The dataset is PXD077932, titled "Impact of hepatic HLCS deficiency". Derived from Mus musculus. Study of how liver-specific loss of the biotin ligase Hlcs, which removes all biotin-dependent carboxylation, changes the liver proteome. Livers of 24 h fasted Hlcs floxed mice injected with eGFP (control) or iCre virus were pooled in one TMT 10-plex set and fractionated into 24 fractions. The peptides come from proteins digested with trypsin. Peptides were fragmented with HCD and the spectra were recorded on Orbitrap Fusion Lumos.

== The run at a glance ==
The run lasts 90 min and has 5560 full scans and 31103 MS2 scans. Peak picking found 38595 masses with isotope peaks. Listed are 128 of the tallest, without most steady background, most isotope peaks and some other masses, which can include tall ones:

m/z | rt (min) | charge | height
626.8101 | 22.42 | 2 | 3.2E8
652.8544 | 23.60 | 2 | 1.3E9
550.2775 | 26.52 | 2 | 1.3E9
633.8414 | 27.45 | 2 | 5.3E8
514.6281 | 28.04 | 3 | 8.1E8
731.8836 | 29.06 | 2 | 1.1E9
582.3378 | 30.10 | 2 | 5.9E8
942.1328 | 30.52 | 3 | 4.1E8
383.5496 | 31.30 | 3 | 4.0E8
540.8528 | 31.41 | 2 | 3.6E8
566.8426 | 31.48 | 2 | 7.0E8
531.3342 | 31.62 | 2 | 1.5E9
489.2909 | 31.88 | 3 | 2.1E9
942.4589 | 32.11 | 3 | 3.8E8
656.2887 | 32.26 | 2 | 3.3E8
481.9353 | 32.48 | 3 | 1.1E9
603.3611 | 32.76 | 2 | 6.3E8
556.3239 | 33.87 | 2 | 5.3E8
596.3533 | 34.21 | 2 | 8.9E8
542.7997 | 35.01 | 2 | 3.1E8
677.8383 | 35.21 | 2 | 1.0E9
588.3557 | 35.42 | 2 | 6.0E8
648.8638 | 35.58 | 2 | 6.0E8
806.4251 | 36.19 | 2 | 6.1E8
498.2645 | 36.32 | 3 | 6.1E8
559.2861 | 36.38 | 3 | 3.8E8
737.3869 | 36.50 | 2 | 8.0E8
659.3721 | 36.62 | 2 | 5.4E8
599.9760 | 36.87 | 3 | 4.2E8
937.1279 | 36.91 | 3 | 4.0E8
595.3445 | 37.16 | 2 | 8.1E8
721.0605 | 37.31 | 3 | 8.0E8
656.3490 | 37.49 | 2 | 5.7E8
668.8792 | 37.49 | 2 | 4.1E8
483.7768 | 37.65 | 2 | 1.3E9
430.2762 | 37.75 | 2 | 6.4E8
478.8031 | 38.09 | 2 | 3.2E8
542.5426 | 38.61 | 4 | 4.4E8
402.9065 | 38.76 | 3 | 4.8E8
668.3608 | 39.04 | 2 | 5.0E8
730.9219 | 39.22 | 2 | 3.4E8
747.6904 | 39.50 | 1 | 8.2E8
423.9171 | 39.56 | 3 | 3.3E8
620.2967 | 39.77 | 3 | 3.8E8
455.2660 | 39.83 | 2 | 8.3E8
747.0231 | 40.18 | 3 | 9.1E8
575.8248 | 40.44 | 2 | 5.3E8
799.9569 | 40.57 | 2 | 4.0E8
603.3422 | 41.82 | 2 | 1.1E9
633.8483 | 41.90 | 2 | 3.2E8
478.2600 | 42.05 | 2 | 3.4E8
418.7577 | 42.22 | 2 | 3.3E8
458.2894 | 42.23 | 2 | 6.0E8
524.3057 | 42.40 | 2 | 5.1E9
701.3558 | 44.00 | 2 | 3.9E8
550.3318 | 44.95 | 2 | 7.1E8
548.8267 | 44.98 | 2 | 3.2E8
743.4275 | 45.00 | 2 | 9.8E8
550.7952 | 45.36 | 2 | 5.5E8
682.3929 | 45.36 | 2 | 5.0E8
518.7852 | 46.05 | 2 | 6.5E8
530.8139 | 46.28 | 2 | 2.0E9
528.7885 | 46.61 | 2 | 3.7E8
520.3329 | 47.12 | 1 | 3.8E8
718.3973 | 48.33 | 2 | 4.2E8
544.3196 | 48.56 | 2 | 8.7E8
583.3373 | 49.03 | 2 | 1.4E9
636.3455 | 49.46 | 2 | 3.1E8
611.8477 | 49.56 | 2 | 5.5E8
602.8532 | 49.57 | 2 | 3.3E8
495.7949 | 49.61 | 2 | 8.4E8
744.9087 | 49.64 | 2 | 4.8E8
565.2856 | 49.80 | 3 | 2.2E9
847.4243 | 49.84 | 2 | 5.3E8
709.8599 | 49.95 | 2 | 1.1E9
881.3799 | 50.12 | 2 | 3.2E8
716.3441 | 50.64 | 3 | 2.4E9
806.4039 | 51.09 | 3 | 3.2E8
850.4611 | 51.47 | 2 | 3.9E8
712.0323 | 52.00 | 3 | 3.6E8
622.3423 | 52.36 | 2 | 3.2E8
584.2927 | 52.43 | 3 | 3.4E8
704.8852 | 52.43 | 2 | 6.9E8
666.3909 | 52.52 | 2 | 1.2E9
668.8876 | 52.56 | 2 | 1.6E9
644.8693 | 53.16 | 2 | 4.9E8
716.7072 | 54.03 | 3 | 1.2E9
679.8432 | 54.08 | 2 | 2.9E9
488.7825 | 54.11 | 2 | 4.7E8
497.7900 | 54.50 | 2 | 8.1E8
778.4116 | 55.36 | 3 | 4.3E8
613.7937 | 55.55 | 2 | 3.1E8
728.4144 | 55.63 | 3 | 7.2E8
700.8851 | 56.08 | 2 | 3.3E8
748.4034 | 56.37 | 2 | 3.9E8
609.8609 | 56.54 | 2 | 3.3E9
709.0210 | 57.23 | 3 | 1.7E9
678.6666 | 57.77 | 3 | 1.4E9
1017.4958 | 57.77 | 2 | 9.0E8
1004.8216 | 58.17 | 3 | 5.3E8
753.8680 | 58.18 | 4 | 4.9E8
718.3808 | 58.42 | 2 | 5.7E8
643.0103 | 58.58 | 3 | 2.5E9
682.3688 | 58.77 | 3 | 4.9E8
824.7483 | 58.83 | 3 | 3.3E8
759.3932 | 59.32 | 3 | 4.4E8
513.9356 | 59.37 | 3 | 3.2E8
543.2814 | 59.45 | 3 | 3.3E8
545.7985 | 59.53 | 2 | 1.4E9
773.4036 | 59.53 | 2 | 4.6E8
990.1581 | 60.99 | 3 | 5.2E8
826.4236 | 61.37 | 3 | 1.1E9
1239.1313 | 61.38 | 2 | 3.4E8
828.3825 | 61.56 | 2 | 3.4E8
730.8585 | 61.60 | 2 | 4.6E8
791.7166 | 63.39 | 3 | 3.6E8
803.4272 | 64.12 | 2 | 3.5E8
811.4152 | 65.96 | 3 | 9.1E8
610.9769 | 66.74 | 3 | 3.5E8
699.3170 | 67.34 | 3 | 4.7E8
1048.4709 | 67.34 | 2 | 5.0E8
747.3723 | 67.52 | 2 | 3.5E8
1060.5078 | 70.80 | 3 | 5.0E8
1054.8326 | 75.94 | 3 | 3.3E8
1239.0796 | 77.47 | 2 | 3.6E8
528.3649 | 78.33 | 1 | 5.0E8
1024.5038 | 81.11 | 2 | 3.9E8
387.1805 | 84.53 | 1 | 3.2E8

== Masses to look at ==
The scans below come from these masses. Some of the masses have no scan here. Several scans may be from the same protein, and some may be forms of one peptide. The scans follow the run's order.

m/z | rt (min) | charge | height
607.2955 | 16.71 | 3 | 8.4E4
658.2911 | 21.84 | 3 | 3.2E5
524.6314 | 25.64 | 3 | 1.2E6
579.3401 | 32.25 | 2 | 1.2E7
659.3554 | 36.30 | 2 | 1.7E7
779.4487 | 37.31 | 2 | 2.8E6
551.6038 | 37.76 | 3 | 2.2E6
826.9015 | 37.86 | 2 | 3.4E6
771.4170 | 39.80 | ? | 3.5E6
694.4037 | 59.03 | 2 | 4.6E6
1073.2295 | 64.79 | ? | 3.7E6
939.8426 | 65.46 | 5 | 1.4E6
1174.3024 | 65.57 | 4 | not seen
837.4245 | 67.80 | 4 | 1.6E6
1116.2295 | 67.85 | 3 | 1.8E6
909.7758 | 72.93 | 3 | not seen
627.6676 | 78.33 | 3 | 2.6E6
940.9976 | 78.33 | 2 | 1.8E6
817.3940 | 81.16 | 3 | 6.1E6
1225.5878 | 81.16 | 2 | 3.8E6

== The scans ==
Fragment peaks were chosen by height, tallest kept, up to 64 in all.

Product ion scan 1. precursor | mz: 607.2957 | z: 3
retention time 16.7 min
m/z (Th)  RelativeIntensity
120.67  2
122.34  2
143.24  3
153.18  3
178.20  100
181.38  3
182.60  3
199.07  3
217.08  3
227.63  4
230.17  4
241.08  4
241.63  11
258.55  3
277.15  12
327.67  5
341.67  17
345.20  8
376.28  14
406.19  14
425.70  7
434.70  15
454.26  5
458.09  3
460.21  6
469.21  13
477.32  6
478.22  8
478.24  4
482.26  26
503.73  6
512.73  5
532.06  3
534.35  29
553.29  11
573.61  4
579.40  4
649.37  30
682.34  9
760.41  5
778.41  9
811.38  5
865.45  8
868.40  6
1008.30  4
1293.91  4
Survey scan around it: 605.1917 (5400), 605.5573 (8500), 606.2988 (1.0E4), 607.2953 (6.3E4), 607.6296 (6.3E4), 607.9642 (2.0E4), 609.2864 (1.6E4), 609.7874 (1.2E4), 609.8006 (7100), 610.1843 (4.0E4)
Marked peaks:
376.28	y1 +K[TMT6plex]
477.32	y2 +T
534.35	y3 +G
649.37	y4 +D
778.41	y5 +E
865.45	y6 +S
345.20	b1 +[TMT6plex]-D
482.26	b2 +H
241.63	b2²⁺
553.29	b3 +A
277.15	b3²⁺
682.34	b4 +E
341.67	b4²⁺
811.38	b5 +E
406.19	b5²⁺
868.40	b6 +G
434.70	b6²⁺
478.22	b7²⁺ +S
760.41	y5-H2O
425.70	b6-H2O²⁺
469.21	b7-H2O²⁺
512.73	b8-H2O²⁺
454.26	a2
199.07	int SE-H2O
217.08	int SE
230.17	intact tag
Rank 1: [TMT6plex]-DHAEEGSSEDGTK[TMT6plex]
Confidence: 99%

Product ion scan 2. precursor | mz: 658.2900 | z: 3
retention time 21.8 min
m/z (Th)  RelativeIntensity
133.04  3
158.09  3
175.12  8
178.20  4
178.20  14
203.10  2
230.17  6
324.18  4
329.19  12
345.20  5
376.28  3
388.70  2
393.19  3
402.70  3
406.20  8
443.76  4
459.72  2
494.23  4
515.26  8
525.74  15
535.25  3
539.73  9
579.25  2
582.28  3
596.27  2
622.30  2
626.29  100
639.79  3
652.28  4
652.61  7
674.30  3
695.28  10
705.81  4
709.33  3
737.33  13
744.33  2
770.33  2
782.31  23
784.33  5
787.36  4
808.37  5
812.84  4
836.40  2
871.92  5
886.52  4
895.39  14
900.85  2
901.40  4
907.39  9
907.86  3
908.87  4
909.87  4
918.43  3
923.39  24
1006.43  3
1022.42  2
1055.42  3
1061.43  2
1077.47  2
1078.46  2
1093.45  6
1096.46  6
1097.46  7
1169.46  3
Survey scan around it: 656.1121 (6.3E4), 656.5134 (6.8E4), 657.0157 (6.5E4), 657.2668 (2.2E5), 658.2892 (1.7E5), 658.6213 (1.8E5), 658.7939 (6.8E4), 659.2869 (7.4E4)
Marked peaks:
175.12	y1 +R
406.20	y4 +GSS
535.25	y5 +E
695.28	y6 +C[Carbamidomethyl]
782.31	y7 +S
895.39	y8 +L
1055.42	y9 +C[Carbamidomethyl]
1169.46	y10 +N
402.70	b4²⁺
918.43	b5 +N
459.72	b5²⁺
1078.46	b6 +C[Carbamidomethyl]
539.73	b6²⁺
596.27	b7²⁺ +L
639.79	b8²⁺ +S
784.33	b10²⁺ +C[Carbamidomethyl]E
812.84	b11²⁺ +G
158.09	y1-NH3
787.36	b4-NH3
901.40	b5-NH3
1061.43	b6-NH3
652.28	parent-H2O³⁺
652.61	parent-NH3³⁺
133.04	immonium C(cam)
230.17	intact tag
Rank 1: [TMT6plex]-RC[Carbamidomethyl]EENC[Carbamidomethyl]LSC[Carbamidomethyl]EGSSR
Confidence: 99%

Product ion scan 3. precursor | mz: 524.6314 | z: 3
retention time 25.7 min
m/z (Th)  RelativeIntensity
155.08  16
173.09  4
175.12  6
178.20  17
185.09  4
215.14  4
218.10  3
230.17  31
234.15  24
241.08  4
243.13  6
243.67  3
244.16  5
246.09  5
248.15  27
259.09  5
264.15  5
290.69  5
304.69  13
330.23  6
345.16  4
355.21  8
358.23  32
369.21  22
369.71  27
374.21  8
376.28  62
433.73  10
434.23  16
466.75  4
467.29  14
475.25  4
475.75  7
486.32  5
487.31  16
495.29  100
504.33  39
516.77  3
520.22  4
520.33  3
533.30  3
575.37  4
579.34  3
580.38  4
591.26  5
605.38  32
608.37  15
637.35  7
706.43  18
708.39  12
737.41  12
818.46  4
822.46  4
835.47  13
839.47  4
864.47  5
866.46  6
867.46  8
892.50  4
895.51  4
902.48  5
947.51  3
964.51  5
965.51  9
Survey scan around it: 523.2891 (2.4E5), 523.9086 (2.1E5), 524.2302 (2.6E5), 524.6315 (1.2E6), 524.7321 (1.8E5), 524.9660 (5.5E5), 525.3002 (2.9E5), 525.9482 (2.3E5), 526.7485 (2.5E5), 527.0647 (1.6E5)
Marked peaks:
376.28	y1 +K[TMT6plex]
504.33	y2 +Q
605.38	y3 +T
706.43	y4 +T
835.47	y5 +E
964.51	y6 +E
358.23	b1 +[TMT6plex]-Q
495.29	b2 +H
248.15	b2²⁺
608.37	b3 +L
304.69	b3²⁺
737.41	b4 +E
369.21	b4²⁺
866.46	b5 +E
433.73	b5²⁺
486.32	y2-H2O
487.31	y2-NH3
244.16	y2-NH3²⁺
475.25	b6-H2O²⁺
330.23	a1
467.29	a2
580.38	a3
215.14	int LE-CO
241.08	int EE-H2O
243.13	int LE
259.09	int EE
230.17	intact tag
Rank 1: [TMT6plex]-QHLEETTQK[TMT6plex]
Confidence: 99%

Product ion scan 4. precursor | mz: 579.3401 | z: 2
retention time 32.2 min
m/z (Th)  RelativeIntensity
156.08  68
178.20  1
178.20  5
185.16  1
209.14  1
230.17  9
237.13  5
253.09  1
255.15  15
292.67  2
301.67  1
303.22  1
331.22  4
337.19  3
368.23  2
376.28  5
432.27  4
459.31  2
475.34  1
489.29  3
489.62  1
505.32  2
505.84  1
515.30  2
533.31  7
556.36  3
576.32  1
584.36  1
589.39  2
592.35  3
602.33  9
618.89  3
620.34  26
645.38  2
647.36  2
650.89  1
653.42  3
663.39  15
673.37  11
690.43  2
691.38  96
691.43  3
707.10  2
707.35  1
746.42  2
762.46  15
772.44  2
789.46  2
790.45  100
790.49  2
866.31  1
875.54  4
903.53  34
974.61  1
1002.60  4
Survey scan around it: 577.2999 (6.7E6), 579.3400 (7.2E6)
Marked peaks:
156.08	y1 +H
255.15	y2 +V
368.23	y3 +I
331.22	b1 +[TMT6plex]-T
432.27	b2 +T
533.31	b3 +T
620.34	b4 +S
691.38	b5 +A
790.45	b6 +V
903.53	b7 +I
1002.60	b8 +V
237.13	y2-H2O
515.30	b3-H2O
602.33	b4-H2O
673.37	b5-H2O
772.44	b6-H2O
303.22	a1
505.32	a3
592.35	a4
663.39	a5
762.46	a6
875.54	a7
974.61	a8
230.17	intact tag
Rank 1: [TMT6plex]-TTTSAVIVH
Confidence: 99%

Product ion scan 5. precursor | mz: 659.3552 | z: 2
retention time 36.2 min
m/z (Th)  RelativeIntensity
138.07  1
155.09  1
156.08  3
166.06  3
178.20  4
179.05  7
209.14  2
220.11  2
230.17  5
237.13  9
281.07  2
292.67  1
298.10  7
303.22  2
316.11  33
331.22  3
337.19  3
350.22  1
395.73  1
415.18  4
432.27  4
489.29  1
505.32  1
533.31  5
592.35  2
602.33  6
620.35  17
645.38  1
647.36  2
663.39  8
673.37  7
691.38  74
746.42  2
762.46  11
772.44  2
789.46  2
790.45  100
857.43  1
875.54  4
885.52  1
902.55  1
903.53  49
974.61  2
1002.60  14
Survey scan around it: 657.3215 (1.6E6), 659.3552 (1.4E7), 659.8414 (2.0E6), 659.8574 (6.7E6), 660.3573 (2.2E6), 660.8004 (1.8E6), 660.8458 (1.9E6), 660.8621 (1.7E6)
Against scan 4, the neutral mass is about 160.03 Da heavier. Shared peaks include that scan's b1, b2, b3, b4, b5, b6, b7 and b8. Shifted by that mass: that scan's y1 to 316.11 (y2 here), y2 to 415.18 (y3 here).
Marked peaks:
179.05	y1 +C[Carbamidomethyl]
316.11	y2 +H
415.18	y3 +V
331.22	b1 +[TMT6plex]-T
432.27	b2 +T
533.31	b3 +T
620.35	b4 +S
691.38	b5 +A
790.45	b6 +V
903.53	b7 +I
1002.60	b8 +V
298.10	y2-H2O
602.33	b4-H2O
673.37	b5-H2O
772.44	b6-H2O
885.52	b7-H2O
303.22	a1
505.32	a3
592.35	a4
663.39	a5
762.46	a6
875.54	a7
974.61	a8
209.14	int VH-CO
237.13	int VH
350.22	int IVH
230.17	intact tag
Rank 1: [TMT6plex]-TTTSAVIVHC[Carbamidomethyl]
Confidence: 99%

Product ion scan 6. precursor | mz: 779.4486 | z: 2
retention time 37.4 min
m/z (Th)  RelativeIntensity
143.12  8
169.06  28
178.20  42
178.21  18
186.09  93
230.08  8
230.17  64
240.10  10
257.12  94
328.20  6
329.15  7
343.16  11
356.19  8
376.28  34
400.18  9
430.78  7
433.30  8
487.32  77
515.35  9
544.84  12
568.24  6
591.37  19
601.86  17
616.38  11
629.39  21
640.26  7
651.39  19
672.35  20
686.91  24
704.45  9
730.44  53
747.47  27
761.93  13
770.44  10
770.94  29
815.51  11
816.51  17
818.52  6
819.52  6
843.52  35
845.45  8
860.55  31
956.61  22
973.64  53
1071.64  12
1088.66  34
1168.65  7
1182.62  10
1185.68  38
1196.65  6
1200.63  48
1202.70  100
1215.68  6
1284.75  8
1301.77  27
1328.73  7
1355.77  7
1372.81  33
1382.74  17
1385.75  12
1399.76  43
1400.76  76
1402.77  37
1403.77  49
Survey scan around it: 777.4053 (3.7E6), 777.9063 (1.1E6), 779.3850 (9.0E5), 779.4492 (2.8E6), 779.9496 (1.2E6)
Marked peaks:
376.28	y1 +K[TMT6plex]
747.47	y4 +TNR
860.55	y5 +I
973.64	y6 +L
487.32	y6²⁺
1088.66	y7 +D
544.84	y7²⁺
1202.70	y8 +N
601.86	y8²⁺
1301.77	y9 +V
651.39	y9²⁺
1372.81	y10 +A
686.91	y10²⁺
186.09	b2 +GQ
257.12	b3 +A
356.19	b4 +V
1182.62	b11
515.35	y2-NH3
629.39	y3-NH3
730.44	y4-NH3
843.52	y5-NH3
956.61	y6-NH3
1071.64	y7-NH3
1185.68	y8-NH3
1284.75	y9-NH3
1355.77	y10-NH3
169.06	b2-NH3
240.10	b3-NH3
568.24	b6-NH3
328.20	a4
770.44	parent-H2O²⁺
770.94	parent-NH3²⁺
230.08	int ND
329.15	int VND
343.16	int NDL
400.18	int AVND
230.17	intact tag
Rank 1: GQAVNDLITNRK[TMT6plex]
Confidence: 99%

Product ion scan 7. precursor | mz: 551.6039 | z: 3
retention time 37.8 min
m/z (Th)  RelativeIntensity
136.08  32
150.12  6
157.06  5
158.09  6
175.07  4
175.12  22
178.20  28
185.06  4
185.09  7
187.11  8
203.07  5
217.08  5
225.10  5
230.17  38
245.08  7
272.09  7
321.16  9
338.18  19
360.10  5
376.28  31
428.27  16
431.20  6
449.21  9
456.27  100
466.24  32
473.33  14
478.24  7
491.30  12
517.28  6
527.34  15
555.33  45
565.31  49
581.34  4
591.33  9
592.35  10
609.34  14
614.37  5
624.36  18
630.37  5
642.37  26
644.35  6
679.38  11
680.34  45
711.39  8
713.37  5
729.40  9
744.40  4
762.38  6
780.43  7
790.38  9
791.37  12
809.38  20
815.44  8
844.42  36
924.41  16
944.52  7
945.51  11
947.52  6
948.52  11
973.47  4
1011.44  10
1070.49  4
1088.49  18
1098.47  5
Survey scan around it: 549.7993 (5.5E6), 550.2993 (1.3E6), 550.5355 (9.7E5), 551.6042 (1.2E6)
Marked peaks:
175.12	y1 +R
338.18	y2 +Y
466.24	y3 +Q
565.31	y4 +V
680.34	y5 +D
809.38	y6 +E
924.41	y7 +D
1011.44	y8 +S
1098.47	y9 +S
456.27	b2 +[TMT6plex]-PE
555.33	b3 +V
642.37	b4 +S
729.40	b5 +S
844.42	b6 +D
973.47	b7 +E
1088.49	b8 +D
158.09	y1-NH3
321.16	y2-NH3
449.21	y3-NH3
791.37	y6-H2O
624.36	b4-H2O
711.39	b5-H2O
1070.49	b8-H2O
428.27	a2
527.34	a3
614.37	a4
157.06	int SS-H2O
175.07	int SS
185.06	int SD-H2O
187.11	int VS
203.07	int SD
217.08	int DE-CO
245.08	int DE
360.10	int DED
136.08	immonium Y
230.17	intact tag
Rank 1: [TMT6plex]-PEVSSDEDVQYR
Confidence: 99%

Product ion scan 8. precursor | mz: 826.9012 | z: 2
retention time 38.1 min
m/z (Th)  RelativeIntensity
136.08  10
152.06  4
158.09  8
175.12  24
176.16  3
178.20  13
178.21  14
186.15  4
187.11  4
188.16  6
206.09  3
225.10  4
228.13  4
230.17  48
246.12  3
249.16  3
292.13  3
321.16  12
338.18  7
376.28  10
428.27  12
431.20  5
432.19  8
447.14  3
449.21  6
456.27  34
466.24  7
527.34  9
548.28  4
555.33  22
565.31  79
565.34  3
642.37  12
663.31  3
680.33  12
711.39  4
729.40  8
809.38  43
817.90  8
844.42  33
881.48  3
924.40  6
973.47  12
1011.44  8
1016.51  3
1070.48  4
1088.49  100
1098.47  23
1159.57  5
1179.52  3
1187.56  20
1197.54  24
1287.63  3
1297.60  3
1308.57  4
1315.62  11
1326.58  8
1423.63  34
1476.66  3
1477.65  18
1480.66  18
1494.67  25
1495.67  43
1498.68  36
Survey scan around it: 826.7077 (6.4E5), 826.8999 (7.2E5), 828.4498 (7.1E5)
Same neutral mass as scan 7, at another charge and at about the same time. Shared peaks include scan 7's y2, y3, y4, y5, y6, y7, y8 and y9.
Marked peaks:
175.12	y1 +R
338.18	y2 +Y
466.24	y3 +Q
565.31	y4 +V
680.33	y5 +D
809.38	y6 +E
924.40	y7 +D
1011.44	y8 +S
1098.47	y9 +S
1197.54	y10 +V
1326.58	y11 +E
456.27	b2 +[TMT6plex]-PE
555.33	b3 +V
642.37	b4 +S
729.40	b5 +S
844.42	b6 +D
973.47	b7 +E
1088.49	b8 +D
1187.56	b9 +V
1315.62	b10 +Q
158.09	y1-NH3
321.16	y2-NH3
449.21	y3-NH3
548.28	y4-NH3
663.31	y5-NH3
1179.52	y10-H2O
1308.57	y11-H2O
711.39	b5-H2O
1070.48	b8-H2O
1297.60	b10-H2O
428.27	a2
527.34	a3
1159.57	a9
1287.63	a10
817.90	parent-H2O²⁺
187.11	int VS
228.13	int VQ
292.13	int QY
447.14	int SDED
136.08	immonium Y
230.17	intact tag
Rank 1: [TMT6plex]-PEVSSDEDVQYR
Confidence: 99%

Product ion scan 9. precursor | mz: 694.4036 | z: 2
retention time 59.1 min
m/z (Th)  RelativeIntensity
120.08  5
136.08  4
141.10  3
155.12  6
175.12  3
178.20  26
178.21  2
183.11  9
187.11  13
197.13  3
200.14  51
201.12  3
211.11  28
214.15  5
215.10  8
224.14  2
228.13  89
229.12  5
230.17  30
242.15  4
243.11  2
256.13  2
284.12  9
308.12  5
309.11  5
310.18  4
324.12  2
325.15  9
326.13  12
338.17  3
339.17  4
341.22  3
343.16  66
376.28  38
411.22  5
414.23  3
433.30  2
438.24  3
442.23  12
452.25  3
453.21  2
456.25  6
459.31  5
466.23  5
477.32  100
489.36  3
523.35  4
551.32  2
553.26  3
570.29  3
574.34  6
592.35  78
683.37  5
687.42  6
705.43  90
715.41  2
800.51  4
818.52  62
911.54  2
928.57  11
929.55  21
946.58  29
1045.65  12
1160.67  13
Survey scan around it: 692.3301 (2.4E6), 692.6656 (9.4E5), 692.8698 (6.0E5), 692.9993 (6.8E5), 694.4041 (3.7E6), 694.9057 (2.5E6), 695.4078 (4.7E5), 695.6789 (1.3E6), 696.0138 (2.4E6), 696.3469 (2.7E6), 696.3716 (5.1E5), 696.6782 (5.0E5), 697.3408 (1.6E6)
Marked peaks:
376.28	y1 +K[TMT6plex]
477.32	y2 +T
592.35	y3 +D
705.43	y4 +L
818.52	y5 +L
946.58	y6 +Q
1045.65	y7 +V
1160.67	y8 +D
228.13	b2 +NL
343.16	b3 +D
442.23	b4 +V
570.29	b5 +Q
683.37	b6 +L
459.31	y2-H2O
574.34	y3-H2O
687.42	y4-H2O
800.51	y5-H2O
928.57	y6-H2O
929.55	y6-NH3
211.11	b2-NH3
325.15	b3-H2O
326.13	b3-NH3
553.26	b5-NH3
200.14	a2
414.23	a4
187.11	int DV-CO
201.12	int LD-CO
214.15	int QL-CO
215.10	int DV
229.12	int LD
242.15	int QL
341.22	int VQL
456.25	int LDVQ
230.17	intact tag
Rank 1: NLDVQLLDTK[TMT6plex]
Confidence: 99%

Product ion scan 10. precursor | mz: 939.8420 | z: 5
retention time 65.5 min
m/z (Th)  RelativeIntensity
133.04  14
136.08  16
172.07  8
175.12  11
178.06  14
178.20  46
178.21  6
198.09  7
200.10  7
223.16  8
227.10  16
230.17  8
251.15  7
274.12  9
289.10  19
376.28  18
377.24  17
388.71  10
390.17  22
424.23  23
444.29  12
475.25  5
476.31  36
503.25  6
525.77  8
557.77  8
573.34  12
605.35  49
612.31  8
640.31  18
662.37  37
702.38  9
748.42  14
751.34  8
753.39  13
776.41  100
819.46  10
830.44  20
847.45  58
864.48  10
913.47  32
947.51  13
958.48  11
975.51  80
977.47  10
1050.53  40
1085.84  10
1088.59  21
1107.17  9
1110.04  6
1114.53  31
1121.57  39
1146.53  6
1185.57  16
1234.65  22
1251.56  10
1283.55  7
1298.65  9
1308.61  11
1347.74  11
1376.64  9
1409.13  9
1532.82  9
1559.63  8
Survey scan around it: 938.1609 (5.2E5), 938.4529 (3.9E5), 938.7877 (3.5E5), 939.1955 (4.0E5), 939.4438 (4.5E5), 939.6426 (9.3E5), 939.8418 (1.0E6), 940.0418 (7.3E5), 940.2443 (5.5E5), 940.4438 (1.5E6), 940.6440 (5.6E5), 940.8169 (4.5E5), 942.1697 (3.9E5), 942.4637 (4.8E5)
Marked peaks:
175.12	y1 +R
444.29	y4 +GVI
573.34	y5 +E
702.38	y6 +E
830.44	y7 +Q
977.47	y8 +M[Oxidation]
1114.53	y9 +H
557.77	y9²⁺
1185.57	y10 +A
1298.65	y11 +L
1283.55	y22²⁺
377.24	b1 +[TMT6plex]-F
476.31	b2 +V
605.35	b3 +E
662.37	b4 +G
776.41	b5 +N
847.45	b6 +A
975.51	b7 +Q
1088.59	b8 +L
913.47	y8-CH4SO
1050.53	y9-CH4SO
525.77	y9-CH4SO²⁺
1121.57	y10-CH4SO
1234.65	y11-CH4SO
1347.74	y12-CH4SO
1532.82	y14-CH4SO
1251.56	y22-CH4SO²⁺
958.48	b7-NH3
748.42	a5
819.46	a6
947.51	a7
172.07	int GN
200.10	int AQ
223.16	int IH-CO
227.10	int PE
251.15	int IH
274.12	int LC[Carbamidomethyl]
289.10	int C[Carbamidomethyl]Q
390.17	int PEY
503.25	int PEYI
640.31	int PEYIH
753.39	int PEYIHI
133.04	immonium C(cam)
136.08	immonium Y
230.17	intact tag
Rank 1: [TMT6plex]-FVEGNAQLC[Carbamidomethyl]QPEYIHIC[Carbamidomethyl]DGSEEEYGQLLAHM[Oxidation]QEEGVIR selected as M+1
Confidence: 85%
Lower-ranked matches: another sequence or form [15%]

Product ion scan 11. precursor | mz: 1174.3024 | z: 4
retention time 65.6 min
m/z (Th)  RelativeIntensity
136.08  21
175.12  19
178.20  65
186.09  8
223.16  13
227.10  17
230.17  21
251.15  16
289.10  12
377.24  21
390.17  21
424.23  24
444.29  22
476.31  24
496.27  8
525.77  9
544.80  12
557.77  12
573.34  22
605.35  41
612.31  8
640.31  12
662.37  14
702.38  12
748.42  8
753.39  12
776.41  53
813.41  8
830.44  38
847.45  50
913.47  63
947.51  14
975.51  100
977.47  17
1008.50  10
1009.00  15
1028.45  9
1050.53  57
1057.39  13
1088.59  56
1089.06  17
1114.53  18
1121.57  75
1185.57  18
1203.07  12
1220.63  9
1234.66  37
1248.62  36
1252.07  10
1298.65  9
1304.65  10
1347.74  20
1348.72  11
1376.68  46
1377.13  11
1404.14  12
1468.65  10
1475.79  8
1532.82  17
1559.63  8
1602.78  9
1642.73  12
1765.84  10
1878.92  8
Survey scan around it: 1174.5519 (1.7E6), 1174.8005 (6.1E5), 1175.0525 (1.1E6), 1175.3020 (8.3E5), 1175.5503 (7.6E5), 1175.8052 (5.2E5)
Marked peaks:
175.12	y1 +R
444.29	y4 +GVI
573.34	y5 +E
702.38	y6 +E
830.44	y7 +Q
977.47	y8 +M[Oxidation]
1114.53	y9 +H
557.77	y9²⁺
1185.57	y10 +A
1298.65	y11 +L
377.24	b1 +[TMT6plex]-F
476.31	b2 +V
605.35	b3 +E
662.37	b4 +G
776.41	b5 +N
847.45	b6 +A
975.51	b7 +Q
1088.59	b8 +L
1248.62	b9 +C[Carbamidomethyl]
1376.68	b10 +Q
1602.78	b12 +PE
1765.84	b13 +Y
1878.92	b14 +I
1008.50	b15²⁺ +H
813.41	y7-NH3
913.47	y8-CH4SO
1050.53	y9-CH4SO
525.77	y9-CH4SO²⁺
1121.57	y10-CH4SO
1234.66	y11-CH4SO
1347.74	y12-CH4SO
1475.79	y13-CH4SO
1532.82	y14-CH4SO
748.42	a5
947.51	a7
1220.63	a9
186.09	int NA
223.16	int IH-CO
227.10	int PE
251.15	int IH
289.10	int C[Carbamidomethyl]Q
390.17	int PEY
640.31	int PEYIH
753.39	int PEYIHI
136.08	immonium Y
230.17	intact tag
1009.00	b15²⁺ M+1
Rank 1: [TMT6plex]-FVEGNAQLC[Carbamidomethyl]QPEYIHIC[Carbamidomethyl]DGSEEEYGQLLAHM[Oxidation]QEEGVIR
Confidence: 99%

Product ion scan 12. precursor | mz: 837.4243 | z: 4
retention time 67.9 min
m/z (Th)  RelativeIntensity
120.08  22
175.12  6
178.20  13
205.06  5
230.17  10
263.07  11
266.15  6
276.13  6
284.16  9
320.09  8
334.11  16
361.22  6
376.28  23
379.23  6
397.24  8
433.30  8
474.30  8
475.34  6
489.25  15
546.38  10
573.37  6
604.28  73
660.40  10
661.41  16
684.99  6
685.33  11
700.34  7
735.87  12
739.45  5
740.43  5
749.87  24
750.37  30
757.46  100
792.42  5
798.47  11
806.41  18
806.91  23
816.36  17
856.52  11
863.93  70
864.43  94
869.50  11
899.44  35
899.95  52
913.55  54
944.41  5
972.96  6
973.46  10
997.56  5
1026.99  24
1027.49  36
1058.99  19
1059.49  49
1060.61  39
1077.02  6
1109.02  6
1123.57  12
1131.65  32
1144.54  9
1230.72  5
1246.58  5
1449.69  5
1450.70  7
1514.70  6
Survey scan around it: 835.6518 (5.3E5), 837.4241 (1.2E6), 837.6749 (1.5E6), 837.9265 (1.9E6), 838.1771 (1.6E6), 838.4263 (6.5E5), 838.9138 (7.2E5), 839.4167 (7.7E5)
Marked peaks:
175.12	y1 +R
361.22	y3 +VS
474.30	y4 +I
573.37	y5 +V
660.40	y6 +S
757.46	y7 +P
379.23	y7²⁺
856.52	y8 +V
913.55	y9 +G
1060.61	y10 +F
1131.65	y11 +A
1230.72	y12 +V
489.25	b3 +[TMT6plex]-GSD
604.28	b4 +D
816.36	b6 +PD
944.41	b7 +Q
700.34	b11²⁺
749.87	b12²⁺ +V
806.41	b13²⁺ +L
863.93	b14²⁺ +D
899.44	b15²⁺ +A
972.96	b16²⁺ +M[Oxidation]
1058.99	b18²⁺ +GD
739.45	y7-H2O
740.43	y7-NH3
205.06	int M[Oxidation]G
266.15	int VPS-H2O
276.13	int AFG
284.16	int VPS
320.09	int M[Oxidation]GD
334.11	int DAM[Oxidation]
397.24	int PSVI
120.08	immonium F
230.17	intact tag
750.37	b12²⁺ M+1
806.91	b13²⁺ M+1
864.43	b14²⁺ M+1
899.95	b15²⁺ M+1
973.46	b16²⁺ M+1
Rank 1: [TMT6plex]-GSDDPDQIREGVLDAM[Oxidation]GDVAFGVPSVIVSR
Confidence: 99%

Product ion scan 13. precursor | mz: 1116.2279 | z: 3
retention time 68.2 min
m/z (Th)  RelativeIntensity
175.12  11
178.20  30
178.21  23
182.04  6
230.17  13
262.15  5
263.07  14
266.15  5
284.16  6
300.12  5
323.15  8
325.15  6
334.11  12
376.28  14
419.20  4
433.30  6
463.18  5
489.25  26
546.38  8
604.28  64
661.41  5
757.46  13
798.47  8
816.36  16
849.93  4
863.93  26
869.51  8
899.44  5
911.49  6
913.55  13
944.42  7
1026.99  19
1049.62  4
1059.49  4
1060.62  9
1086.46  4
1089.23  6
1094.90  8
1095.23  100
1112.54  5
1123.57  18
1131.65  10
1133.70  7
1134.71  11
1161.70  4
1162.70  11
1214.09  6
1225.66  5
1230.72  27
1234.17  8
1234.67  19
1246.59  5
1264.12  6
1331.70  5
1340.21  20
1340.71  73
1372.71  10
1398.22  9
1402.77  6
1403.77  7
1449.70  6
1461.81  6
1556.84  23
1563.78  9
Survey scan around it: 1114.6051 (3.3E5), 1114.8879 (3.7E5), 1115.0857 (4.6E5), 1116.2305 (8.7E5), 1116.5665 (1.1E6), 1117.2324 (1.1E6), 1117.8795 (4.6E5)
The same neutral mass as scan 12, at another charge and at about the same time. Shared peaks include that scan's b14²⁺, b15²⁺, y1, y7, y9, y10, y11 and y12.
Marked peaks:
175.12	y1 +R
262.15	y2 +S
757.46	y7
913.55	y9 +GV
1060.62	y10 +F
1131.65	y11 +A
1230.72	y12 +V
1402.77	y14 +GD
489.25	b3 +[TMT6plex]-GSD
604.28	b4 +D
816.36	b6 +PD
944.42	b7 +Q
863.93	b14²⁺
899.44	b15²⁺ +A
1556.84	y16-CH4SO
1094.90	parent-CH4SO³⁺
266.15	int VPS-H2O
284.16	int VPS
334.11	int DAM[Oxidation]
230.17	intact tag
1403.77	y14 M+1
Rank 1: [TMT6plex]-GSDDPDQIREGVLDAM[Oxidation]GDVAFGVPSVIVSR
Confidence: 90%

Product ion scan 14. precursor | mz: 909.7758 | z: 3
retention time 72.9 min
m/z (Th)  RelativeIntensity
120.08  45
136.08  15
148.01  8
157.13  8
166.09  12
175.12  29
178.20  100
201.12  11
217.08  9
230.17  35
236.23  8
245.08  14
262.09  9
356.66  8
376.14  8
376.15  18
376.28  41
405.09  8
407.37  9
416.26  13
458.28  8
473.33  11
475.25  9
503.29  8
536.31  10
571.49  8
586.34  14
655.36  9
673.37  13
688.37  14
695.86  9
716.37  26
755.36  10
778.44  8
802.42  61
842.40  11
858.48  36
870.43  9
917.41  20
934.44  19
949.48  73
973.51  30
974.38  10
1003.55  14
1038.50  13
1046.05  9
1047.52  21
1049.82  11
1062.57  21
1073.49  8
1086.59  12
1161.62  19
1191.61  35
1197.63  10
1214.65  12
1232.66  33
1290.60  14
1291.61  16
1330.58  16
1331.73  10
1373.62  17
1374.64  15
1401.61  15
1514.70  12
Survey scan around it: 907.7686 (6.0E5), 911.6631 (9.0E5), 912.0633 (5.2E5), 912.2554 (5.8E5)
Marked peaks:
175.12	y1 +R
416.26	y3 +QI
716.37	y6 +AND
934.44	y7 +W[Dioxidation]
1047.52	y8 +I
1290.60	y10 +NE
458.28	b2 +[TMT6plex]-EV
586.34	b3 +Q
673.37	b4 +S
802.42	b5 +E
949.48	b6 +F
1062.57	b7 +I
1191.61	b8 +E
917.41	y7-NH3
655.36	b4-H2O
376.15	int EVM[Oxidation]
120.08	immonium F
230.17	intact tag
1291.61	y10 M+1
Rank 1: [TMT6plex]-EVQSEFIEVM[Oxidation]NEIW[Dioxidation]ANDQIR
Confidence: 90%

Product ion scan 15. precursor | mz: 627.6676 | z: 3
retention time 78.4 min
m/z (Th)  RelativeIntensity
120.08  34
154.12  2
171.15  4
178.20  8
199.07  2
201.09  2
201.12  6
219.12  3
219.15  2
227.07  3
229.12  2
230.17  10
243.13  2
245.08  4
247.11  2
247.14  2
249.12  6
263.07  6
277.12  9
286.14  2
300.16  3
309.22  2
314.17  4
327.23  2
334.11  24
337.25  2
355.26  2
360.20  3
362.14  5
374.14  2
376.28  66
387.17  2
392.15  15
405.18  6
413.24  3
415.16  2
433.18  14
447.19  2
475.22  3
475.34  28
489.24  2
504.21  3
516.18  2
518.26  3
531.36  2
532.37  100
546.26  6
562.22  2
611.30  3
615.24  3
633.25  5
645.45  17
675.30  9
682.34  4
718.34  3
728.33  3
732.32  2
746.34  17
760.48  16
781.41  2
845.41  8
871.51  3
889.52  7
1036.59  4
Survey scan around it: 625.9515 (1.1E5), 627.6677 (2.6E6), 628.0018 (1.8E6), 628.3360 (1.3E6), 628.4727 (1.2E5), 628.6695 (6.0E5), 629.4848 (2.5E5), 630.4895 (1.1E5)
Marked peaks:
376.28	y1 +K[TMT6plex]
475.34	y2 +V
532.37	y3 +G
645.45	y4 +L
760.48	y5 +D
889.52	y6 +E
1036.59	y7 +F
334.11	b3 +ADM[Oxidation]
433.18	b4 +V
546.26	b5 +I
675.30	b6 +E
746.34	b7 +A
845.41	b8 +V
871.51	y6-H2O
415.16	b4-H2O
611.30	b6-CH4SO
682.34	b7-CH4SO
728.33	b7-H2O
781.41	b8-CH4SO
405.18	a4
518.26	a5
718.34	a7
201.09	int EA
201.12	int DL-CO
219.12	int M[Oxidation]V-CO
219.15	int VF-CO
227.07	int ED-H2O
229.12	int DL
243.13	int IE
245.08	int ED
247.11	int M[Oxidation]V
247.14	int VF
249.12	int FE-CO
263.07	int DM[Oxidation]
277.12	int FE
286.14	int DLG
300.16	int EAV
314.17	int IEA
360.20	int M[Oxidation]VI
362.14	int DM[Oxidation]V
374.14	int FED-H2O
392.15	int FED
413.24	int VIEA
475.22	int DM[Oxidation]VI
489.24	int M[Oxidation]VIE
120.08	immonium F
230.17	intact tag
Rank 1: ADM[Oxidation]VIEAVFEDLGVK[TMT6plex]
Confidence: 99%

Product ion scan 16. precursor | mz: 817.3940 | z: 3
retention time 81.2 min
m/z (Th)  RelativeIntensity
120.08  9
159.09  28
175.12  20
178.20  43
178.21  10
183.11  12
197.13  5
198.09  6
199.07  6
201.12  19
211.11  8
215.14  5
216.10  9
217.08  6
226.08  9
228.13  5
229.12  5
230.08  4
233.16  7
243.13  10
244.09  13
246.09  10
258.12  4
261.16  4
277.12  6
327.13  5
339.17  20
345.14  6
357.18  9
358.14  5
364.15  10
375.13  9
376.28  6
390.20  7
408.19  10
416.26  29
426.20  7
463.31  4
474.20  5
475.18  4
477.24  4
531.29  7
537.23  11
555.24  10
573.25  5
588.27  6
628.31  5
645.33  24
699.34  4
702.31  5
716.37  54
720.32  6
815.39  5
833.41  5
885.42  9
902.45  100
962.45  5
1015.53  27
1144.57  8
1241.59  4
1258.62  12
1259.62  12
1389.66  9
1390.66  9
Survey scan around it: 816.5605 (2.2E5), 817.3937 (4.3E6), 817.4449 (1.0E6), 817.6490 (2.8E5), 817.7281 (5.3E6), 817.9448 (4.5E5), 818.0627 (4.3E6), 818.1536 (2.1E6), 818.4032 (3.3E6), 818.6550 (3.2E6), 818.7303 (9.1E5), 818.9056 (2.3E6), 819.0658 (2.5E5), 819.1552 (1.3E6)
Compared with scan 14, this peptide measures about 277.15 Da lighter. The peaks in common include scan 14's y1, y3 and y6.
Marked peaks:
175.12	y1 +R
416.26	y3 +QI
531.29	y4 +D
645.33	y5 +N
716.37	y6 +A
902.45	y7 +W
1015.53	y8 +I
1144.57	y9 +E
1258.62	y10 +N
1389.66	y11 +M
229.12	b2 +EV
357.18	b3 +Q
573.25	b5 +SE
720.32	b6 +F
833.41	b7 +I
962.45	b8 +E
628.31	y5-NH3
699.34	y6-NH3
885.42	y7-NH3
1241.59	y10-NH3
211.11	b2-H2O
339.17	b3-H2O
426.20	b4-H2O
555.24	b5-H2O
702.31	b6-H2O
815.39	b7-H2O
201.12	a2
198.09	int QS-H2O
199.07	int SE-H2O
215.14	int IE-CO
216.10	int QS
217.08	int SE
226.08	int NE-H2O
228.13	int VQ
230.08	int ND
233.16	int FI-CO
243.13	int IE
244.09	int NE
246.09	int MN
258.12	int WA
261.16	int FI
277.12	int EF
327.13	int QSE-H2O
345.14	int QSE
358.14	int NDQ
364.15	int SEF
375.13	int MNE
390.20	int EFI
474.20	int EVMN
477.24	int SEFI
120.08	immonium F
159.09	immonium W
1259.62	y10 M+1
1390.66	y11 M+1
Rank 1: EVQSEFIEVMNEIWANDQIR
Confidence: 99%

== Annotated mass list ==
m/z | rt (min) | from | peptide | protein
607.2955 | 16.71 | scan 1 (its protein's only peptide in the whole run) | [TMT6plex]-DHAEEGSSEDGTK[TMT6plex] | Gpatch8 (rests on one peptide)
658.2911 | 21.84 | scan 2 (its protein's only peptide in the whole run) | [TMT6plex]-RC[Carbamidomethyl]EENC[Carbamidomethyl]LSC[Carbamidomethyl]EGSSR | Pcsk6 (rests on one peptide)
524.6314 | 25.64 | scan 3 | [TMT6plex]-QHLEETTQK[TMT6plex] | Tpr
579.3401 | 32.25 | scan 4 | [TMT6plex]-TTTSAVIVH | Ces1f
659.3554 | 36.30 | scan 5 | [TMT6plex]-TTTSAVIVHC[Carbamidomethyl] | Ces1f
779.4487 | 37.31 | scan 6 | GQAVNDLITNRK[TMT6plex] | Ces1f
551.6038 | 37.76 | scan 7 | [TMT6plex]-PEVSSDEDVQYR | Hadha
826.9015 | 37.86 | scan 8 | [TMT6plex]-PEVSSDEDVQYR | Hadha
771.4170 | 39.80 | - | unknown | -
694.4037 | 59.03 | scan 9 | NLDVQLLDTK[TMT6plex] | Tpr
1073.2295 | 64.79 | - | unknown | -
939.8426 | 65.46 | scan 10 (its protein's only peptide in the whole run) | [TMT6plex]-FVEGNAQLC[Carbamidomethyl]QPEYIHIC[Carbamidomethyl]DGSEEEYGQLLAHM[Oxidation]QEEGVIR selected as M+1 | Pck1 (rests on one peptide)
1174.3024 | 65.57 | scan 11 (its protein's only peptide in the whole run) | [TMT6plex]-FVEGNAQLC[Carbamidomethyl]QPEYIHIC[Carbamidomethyl]DGSEEEYGQLLAHM[Oxidation]QEEGVIR | Pck1 (rests on one peptide)
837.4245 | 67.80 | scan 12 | [TMT6plex]-GSDDPDQIREGVLDAM[Oxidation]GDVAFGVPSVIVSR | Ces1f
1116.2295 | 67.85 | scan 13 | [TMT6plex]-GSDDPDQIREGVLDAM[Oxidation]GDVAFGVPSVIVSR | Ces1f
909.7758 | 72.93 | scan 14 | [TMT6plex]-EVQSEFIEVM[Oxidation]NEIW[Dioxidation]ANDQIR | Hadha
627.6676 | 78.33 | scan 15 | ADM[Oxidation]VIEAVFEDLGVK[TMT6plex] | Hadha
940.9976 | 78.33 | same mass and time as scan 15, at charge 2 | ADM[Oxidation]VIEAVFEDLGVK[TMT6plex] | Hadha
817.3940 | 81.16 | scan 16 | EVQSEFIEVMNEIWANDQIR | Hadha
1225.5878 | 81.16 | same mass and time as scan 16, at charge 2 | EVQSEFIEVMNEIWANDQIR | Hadha

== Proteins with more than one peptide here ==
- Scans 3 and 9: 2 peptides of Nucleoprotein TPR (Tpr, F6ZDS4). These scans cover residues 942-951 and 1185-1193 of its 2431 residues.
- Scans 4, 5, 6, 12 and 13: 4 peptides of Carboxylesterase 1F (Ces1f, Q91WU0). These scans cover residues 94-105, 275-284 and 404-433 of its 561 residues.
- Scans 7, 8, 14, 15 and 16: 3 peptides of Trifunctional enzyme subunit alpha, mitochondrial (Hadha, Q8BMS1). These scans cover residues 67-86, 441-455 and 665-676 of its 763 residues.